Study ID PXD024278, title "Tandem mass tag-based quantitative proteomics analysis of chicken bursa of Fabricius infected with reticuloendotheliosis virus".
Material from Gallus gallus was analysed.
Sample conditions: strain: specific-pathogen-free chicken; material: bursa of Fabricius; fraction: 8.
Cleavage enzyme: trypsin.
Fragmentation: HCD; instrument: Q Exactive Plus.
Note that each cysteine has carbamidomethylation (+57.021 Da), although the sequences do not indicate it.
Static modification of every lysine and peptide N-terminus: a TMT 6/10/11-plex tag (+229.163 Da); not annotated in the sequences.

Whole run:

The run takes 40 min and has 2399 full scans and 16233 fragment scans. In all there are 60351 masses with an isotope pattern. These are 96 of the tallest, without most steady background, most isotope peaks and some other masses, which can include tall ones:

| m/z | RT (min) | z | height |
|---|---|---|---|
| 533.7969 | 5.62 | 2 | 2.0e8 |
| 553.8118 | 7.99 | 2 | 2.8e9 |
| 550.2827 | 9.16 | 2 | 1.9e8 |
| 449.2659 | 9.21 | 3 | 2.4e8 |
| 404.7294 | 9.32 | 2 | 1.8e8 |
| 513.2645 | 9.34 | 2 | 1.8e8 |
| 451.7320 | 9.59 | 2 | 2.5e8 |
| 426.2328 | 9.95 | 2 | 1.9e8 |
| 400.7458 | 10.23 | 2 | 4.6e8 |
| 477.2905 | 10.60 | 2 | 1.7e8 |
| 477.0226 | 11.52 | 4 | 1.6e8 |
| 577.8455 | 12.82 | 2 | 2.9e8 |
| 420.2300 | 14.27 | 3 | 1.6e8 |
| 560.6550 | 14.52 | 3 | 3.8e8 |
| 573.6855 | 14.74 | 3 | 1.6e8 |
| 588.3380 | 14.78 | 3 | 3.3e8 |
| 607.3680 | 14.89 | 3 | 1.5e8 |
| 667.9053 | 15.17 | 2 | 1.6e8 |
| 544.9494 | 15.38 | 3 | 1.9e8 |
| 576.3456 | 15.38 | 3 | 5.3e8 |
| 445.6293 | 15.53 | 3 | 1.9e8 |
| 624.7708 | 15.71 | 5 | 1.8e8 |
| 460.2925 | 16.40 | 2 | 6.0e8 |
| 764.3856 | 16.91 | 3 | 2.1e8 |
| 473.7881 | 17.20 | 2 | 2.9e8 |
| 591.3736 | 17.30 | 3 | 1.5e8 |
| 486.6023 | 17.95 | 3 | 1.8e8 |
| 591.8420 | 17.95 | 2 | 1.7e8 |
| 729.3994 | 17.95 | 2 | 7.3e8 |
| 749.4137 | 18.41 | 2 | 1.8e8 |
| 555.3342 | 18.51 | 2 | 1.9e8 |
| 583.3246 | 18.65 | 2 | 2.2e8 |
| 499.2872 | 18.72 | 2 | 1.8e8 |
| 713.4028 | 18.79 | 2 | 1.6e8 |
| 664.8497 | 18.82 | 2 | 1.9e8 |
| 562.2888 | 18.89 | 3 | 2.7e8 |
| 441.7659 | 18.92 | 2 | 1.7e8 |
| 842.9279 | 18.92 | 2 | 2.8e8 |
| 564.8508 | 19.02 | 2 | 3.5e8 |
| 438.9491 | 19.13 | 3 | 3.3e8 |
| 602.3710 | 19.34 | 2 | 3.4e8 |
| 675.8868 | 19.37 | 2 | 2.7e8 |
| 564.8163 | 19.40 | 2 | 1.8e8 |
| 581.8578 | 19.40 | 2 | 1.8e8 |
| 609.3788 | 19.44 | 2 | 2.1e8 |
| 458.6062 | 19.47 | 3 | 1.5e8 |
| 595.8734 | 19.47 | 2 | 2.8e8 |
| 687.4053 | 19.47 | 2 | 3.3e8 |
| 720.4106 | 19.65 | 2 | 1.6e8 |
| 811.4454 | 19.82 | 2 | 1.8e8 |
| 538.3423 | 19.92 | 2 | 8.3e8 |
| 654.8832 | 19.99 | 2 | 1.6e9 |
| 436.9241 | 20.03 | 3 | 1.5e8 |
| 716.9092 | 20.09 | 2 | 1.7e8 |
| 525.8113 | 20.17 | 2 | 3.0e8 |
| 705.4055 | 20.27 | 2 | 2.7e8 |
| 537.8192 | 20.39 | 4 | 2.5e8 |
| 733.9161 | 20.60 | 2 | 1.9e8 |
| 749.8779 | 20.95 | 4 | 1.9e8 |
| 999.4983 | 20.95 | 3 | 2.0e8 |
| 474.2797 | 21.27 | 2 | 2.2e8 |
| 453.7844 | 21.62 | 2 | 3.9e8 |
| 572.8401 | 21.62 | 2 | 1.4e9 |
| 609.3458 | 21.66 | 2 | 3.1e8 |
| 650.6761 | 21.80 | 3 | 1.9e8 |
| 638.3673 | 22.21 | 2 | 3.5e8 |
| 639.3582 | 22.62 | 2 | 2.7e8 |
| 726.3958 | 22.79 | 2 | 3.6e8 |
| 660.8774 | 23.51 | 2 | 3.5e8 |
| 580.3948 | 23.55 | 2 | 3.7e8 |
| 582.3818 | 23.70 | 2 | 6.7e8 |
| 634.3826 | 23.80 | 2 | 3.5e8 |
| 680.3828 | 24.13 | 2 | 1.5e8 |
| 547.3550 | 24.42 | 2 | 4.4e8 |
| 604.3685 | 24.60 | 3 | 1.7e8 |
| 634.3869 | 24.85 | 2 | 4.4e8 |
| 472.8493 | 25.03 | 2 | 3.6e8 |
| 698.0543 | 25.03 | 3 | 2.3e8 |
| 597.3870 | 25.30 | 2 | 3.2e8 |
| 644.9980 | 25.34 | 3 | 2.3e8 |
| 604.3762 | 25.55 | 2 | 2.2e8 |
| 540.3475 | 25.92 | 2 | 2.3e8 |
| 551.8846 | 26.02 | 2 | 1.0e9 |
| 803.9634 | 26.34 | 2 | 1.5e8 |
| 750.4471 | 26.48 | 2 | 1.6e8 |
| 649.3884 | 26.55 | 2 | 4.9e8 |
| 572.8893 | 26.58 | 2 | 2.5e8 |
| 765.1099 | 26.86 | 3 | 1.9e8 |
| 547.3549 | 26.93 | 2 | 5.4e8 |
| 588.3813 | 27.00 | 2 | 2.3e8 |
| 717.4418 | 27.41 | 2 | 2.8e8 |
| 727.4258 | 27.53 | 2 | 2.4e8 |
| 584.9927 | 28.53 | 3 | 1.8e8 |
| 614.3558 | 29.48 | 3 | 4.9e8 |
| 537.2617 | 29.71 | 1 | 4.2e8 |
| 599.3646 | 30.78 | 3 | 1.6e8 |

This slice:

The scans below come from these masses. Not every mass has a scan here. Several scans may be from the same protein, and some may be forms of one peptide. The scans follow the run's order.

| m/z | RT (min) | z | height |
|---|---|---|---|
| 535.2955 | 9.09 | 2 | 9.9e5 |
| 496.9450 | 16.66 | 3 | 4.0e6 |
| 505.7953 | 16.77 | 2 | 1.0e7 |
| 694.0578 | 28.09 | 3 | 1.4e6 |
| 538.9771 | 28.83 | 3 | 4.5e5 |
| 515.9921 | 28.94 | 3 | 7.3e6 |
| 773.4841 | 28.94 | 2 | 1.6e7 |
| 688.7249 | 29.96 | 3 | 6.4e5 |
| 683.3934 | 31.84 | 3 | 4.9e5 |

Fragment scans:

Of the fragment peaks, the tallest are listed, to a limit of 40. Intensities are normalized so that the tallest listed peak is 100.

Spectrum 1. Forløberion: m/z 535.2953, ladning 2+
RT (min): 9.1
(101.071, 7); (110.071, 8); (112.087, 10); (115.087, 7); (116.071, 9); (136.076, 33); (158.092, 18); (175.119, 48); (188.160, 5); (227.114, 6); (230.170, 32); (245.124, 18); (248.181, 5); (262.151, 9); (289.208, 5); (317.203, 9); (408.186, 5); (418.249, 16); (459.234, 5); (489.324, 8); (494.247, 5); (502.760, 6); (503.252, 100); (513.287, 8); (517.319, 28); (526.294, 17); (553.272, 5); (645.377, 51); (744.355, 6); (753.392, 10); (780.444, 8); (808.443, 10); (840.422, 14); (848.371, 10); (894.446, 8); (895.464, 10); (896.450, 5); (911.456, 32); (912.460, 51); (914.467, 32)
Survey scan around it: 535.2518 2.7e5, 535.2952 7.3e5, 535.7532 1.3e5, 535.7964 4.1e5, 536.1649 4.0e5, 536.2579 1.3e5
Best hit: STVQYSR
Est. probability: 0.99
From: Desmoglein 2 (DSG2, A0A8V0XGN8)
Marked peaks: 101.071 [imm. Q], 112.087 [imm. R-NH3], 136.076 [imm. Y], 158.092 [y1-NH3], 175.119 [y1], 230.170 [cleaved tag], 245.124 [y2-NH3], 262.151 [y2], 289.208 [a1], 317.203 [b1], 408.186 [y3-NH3], 418.249 [b2], 489.324 [a3], 517.319 [b3], 526.294 [precursor-H2O(2+)], 553.272 [y4], 645.377 [b4], 753.392 [y6], 780.444 [a5], 808.443 [b5], 895.464 [b6]

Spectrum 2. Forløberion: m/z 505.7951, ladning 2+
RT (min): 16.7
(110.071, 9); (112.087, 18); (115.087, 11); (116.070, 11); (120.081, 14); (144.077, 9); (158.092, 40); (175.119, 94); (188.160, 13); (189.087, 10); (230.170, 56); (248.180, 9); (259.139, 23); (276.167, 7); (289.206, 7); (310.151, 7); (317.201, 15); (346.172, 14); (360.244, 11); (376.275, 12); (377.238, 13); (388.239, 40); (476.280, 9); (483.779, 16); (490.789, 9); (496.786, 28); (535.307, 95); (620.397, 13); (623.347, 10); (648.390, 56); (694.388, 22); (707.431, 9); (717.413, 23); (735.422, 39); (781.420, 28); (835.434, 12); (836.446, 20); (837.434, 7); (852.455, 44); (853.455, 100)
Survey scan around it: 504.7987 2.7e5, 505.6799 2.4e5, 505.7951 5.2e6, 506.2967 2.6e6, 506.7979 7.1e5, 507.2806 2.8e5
Best hit: SAFLSTR
Est. probability: 0.99
From: Nuclear pore complex protein Nup214 (NUP214, A0A8V1AHN3)
Marked peaks: 112.087 [imm. R-NH3], 120.081 [imm. F], 158.092 [y1-NH3], 175.119 [y1], 189.087 [internal-ST], 230.170 [cleaved tag], 259.139 [y2-NH3], 276.167 [y2], 289.206 [a1], 317.201 [b1], 346.172 [y3-NH3], 360.244 [a2], 388.239 [b2], 476.280 [y4], 496.786 [precursor-H2O(2+)], 535.307 [b3], 620.397 [a4], 623.347 [y5], 648.390 [b4], 694.388 [y6], 707.431 [a5], 717.413 [b5-H2O], 735.422 [b5]

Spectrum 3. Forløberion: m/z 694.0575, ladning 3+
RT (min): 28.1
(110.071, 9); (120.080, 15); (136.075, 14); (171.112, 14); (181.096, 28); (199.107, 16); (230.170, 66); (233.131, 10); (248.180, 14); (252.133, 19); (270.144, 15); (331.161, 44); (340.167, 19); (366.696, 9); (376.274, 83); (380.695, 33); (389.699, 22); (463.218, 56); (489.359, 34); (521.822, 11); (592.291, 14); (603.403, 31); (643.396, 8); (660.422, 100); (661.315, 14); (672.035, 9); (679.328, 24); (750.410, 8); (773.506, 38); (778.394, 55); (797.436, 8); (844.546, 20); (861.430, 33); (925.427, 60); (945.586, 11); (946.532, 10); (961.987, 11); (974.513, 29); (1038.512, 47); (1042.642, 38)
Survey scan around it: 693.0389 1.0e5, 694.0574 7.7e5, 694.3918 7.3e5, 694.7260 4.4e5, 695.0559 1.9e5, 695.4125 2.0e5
Best hit: SM(ox)QSVM(ox)LPTALGNLK
Est. probability: 0.99
From: Desmoglein 2 (DSG2, A0A8V0XGN8)
Marked peaks: 171.112 [internal-LG], 181.096 [internal-PT-H2O], 199.107 [internal-PT], 230.170 [cleaved tag], 252.133 [internal-PTA-H2O], 270.144 [internal-PTA], 376.274 [y1], 489.359 [y2], 521.822 [y8(2+)], 592.291 [b3], 603.403 [y3], 643.396 [y4-NH3], 660.422 [y4], 661.315 [b4-H2O], 679.328 [b4], 773.506 [y5], 778.394 [b5], 844.546 [y6], 861.430 [b6-CH4SO], 925.427 [b6], 945.586 [y7], 974.513 [b7-CH4SO], 1038.512 [b7], 1042.642 [y8]

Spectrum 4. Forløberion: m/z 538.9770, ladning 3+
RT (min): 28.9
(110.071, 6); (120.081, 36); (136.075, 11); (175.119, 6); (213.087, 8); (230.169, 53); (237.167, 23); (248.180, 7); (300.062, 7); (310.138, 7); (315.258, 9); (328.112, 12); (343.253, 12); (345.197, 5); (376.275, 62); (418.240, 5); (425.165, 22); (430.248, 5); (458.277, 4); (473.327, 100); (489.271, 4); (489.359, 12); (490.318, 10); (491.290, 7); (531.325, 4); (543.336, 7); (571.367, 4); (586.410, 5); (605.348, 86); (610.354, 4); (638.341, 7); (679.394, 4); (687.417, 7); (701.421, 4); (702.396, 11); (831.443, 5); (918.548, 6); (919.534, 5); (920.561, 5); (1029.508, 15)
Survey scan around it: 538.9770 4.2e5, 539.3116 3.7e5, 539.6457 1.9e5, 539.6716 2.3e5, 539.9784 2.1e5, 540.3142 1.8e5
Best hit: IFDPPDDLPK
Est. probability: 0.90
From: Nuclear pore complex protein Nup214 (NUP214, A0A8V1AHN3)
Marked peaks: 120.081 [imm. F], 213.087 [internal-DP], 230.169 [cleaved tag], 237.167 [y2(2+)], 310.138 [internal-DPP], 315.258 [a1], 328.112 [internal-PDD], 343.253 [b1], 376.275 [y1], 425.165 [internal-DPPD], 473.327 [y2], 490.318 [b2], 586.410 [y3], 605.348 [b3], 702.396 [b4], 1029.508 [b7]

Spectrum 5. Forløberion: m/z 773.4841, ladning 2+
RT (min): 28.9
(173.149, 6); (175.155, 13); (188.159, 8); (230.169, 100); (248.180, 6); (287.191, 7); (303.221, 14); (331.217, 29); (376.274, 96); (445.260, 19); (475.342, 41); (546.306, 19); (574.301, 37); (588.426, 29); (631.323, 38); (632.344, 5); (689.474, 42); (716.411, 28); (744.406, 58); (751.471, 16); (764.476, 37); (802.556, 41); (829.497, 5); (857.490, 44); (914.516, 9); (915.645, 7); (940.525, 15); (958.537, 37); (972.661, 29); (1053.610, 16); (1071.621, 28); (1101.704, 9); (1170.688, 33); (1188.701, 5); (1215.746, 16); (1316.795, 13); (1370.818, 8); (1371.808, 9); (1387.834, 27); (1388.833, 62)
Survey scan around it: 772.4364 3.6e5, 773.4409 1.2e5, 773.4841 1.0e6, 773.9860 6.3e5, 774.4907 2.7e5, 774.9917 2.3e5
Best hit: TNEGILTLVK
Est. probability: 0.99
From: Desmoglein 2 (DSG2, A0A8V0XGN8)
Marked peaks: 230.169 [cleaved tag], 303.221 [a1], 331.217 [b1], 376.274 [y1], 445.260 [b2], 475.342 [y2], 546.306 [a3], 574.301 [b3], 588.426 [y3], 631.323 [b4], 689.474 [y4], 716.411 [a5], 744.406 [b5], 764.476 [precursor-H2O(2+)], 802.556 [y5], 829.497 [a6], 857.490 [b6], 915.645 [y6], 940.525 [b7-H2O], 958.537 [b7], 972.661 [y7], 1053.610 [b8-H2O], 1071.621 [b8], 1101.704 [y8], 1170.688 [b9], 1215.746 [y9]

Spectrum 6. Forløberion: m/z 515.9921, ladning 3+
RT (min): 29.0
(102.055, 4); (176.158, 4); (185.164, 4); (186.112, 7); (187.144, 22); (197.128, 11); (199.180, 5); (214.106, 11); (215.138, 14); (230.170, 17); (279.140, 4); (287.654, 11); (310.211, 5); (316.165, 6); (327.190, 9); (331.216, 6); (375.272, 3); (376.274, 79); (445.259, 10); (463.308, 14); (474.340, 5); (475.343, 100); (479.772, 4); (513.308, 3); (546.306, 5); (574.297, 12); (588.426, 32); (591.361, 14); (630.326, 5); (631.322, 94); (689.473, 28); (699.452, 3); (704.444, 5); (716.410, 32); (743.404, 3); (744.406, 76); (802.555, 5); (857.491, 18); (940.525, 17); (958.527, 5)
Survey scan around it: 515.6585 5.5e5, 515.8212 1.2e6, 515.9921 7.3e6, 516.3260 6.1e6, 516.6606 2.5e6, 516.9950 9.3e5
The same neutral mass as scan 5, in a different charge state and at about the same time. Recurring here: that scan's b4, b5, b6, y1, y2, y3, y4 and y5.
Best hit: TNEGILTLVK
Est. probability: 0.99
From: Desmoglein 2 (DSG2, A0A8V0XGN8)
Marked peaks: 102.055 [imm. E], 187.144 [internal-LT-CO], 197.128 [internal-LT-H2O], 215.138 [internal-LT], 230.170 [cleaved tag], 331.216 [b1], 376.274 [y1], 445.259 [b2], 475.343 [y2], 546.306 [a3], 574.297 [b3], 588.426 [y3], 631.322 [b4], 689.473 [y4], 716.410 [a5], 744.406 [b5], 802.555 [y5], 857.491 [b6], 940.525 [b7-H2O]

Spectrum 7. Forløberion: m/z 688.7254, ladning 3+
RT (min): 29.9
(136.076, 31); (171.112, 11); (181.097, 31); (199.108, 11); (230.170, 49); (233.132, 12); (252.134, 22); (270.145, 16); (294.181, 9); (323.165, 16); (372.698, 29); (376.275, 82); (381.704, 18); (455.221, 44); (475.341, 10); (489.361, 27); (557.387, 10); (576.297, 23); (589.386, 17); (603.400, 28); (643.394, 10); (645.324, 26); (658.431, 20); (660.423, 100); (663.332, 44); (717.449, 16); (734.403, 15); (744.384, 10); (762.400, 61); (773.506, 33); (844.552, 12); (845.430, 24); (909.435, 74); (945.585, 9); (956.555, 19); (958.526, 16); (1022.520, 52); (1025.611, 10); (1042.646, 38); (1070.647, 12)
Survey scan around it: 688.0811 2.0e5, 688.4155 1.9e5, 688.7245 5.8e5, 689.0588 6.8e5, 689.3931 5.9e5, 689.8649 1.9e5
Against scan 3, the neutral mass is about 16.00 Da lighter. Shared peaks include that scan's y1, y2, y3, y4, y5, y7 and y8. Moved by the same mass: scan 3's b3 to 576.297, b4 to 663.332, b5 to 762.400, b6 to 909.435, b7 to 1022.520.
Best hit: SMQSVM(ox)LPTALGNLK
Est. probability: 0.99
From: Desmoglein 2 (DSG2, A0A8V0XGN8)
Marked peaks: 171.112 [internal-LG], 181.097 [internal-PT-H2O], 199.108 [internal-PT], 230.170 [cleaved tag], 252.134 [internal-PTA-H2O], 270.145 [internal-PTA], 376.275 [y1], 489.361 [y2], 576.297 [b3], 603.400 [y3], 643.394 [y4-NH3], 645.324 [b4-H2O], 660.423 [y4], 663.332 [b4], 734.403 [a5], 744.384 [b5-H2O], 762.400 [b5], 773.506 [y5], 909.435 [b6], 945.585 [y7], 958.526 [b7-CH4SO], 1022.520 [b7], 1025.611 [y8-NH3], 1042.646 [y8]

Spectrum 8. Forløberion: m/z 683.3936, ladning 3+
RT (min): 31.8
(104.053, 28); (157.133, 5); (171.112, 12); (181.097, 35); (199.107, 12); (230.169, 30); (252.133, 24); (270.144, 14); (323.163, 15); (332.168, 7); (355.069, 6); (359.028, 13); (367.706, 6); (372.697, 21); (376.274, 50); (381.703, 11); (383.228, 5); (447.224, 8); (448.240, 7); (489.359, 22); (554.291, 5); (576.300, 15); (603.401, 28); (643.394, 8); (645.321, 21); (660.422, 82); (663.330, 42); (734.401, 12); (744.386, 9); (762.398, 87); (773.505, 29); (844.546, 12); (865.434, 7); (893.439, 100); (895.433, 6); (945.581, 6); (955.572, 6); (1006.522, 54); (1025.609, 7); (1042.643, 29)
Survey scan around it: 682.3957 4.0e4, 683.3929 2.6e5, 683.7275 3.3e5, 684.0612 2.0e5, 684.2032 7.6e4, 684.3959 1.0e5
Against scan 7, the neutral mass is about 16.00 Da lighter. The peaks in common include scan 7's b5, y1, y2, y3, y4, y5, y7 and y8. Moved by the same mass: scan 7's b6 to 893.439, b7 to 1006.522.
Best hit: SMQSVMLPTALGNLK
Est. probability: 0.99
From: Desmoglein 2 (DSG2, A0A8V0XGN8)
Marked peaks: 104.053 [imm. M], 171.112 [internal-LG], 181.097 [internal-PT-H2O], 199.107 [internal-PT], 230.169 [cleaved tag], 252.133 [internal-PTA-H2O], 270.144 [internal-PTA], 376.274 [y1], 383.228 [internal-LPTA], 448.240 [b2], 489.359 [y2], 554.291 [internal-PTALGN], 576.300 [b3], 603.401 [y3], 643.394 [y4-NH3], 645.321 [b4-H2O], 660.422 [y4], 663.330 [b4], 734.401 [a5], 744.386 [b5-H2O], 762.398 [b5], 773.505 [y5], 844.546 [y6], 893.439 [b6], 945.581 [y7], 1006.522 [b7], 1025.609 [y8-NH3], 1042.643 [y8]

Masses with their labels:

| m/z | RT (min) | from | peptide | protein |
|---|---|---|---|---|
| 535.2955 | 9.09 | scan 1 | STVQYSR | DSG2 |
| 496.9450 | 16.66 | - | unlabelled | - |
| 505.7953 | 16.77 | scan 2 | SAFLSTR | NUP214 |
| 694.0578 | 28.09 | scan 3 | SM(ox)QSVM(ox)LPTALGNLK | DSG2 |
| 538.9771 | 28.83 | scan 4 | IFDPPDDLPK | NUP214 |
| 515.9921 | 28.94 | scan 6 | TNEGILTLVK | DSG2 |
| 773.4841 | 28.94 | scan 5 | TNEGILTLVK | DSG2 |
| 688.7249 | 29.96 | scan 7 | SMQSVM(ox)LPTALGNLK | DSG2 |
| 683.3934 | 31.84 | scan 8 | SMQSVMLPTALGNLK | DSG2 |

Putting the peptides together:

- Scans 1, 3, 5, 6, 7 and 8: 3 peptides of Desmoglein 2 (DSG2, A0A8V0XGN8). These scans cover residues 324-333, 664-678 and 1090-1096 of its 1097 residues.
- Scans 2 and 4: 2 peptides of Nuclear pore complex protein Nup214 (NUP214, A0A8V1AHN3). These scans cover residues 26-35 and 961-967 of its 2080 residues.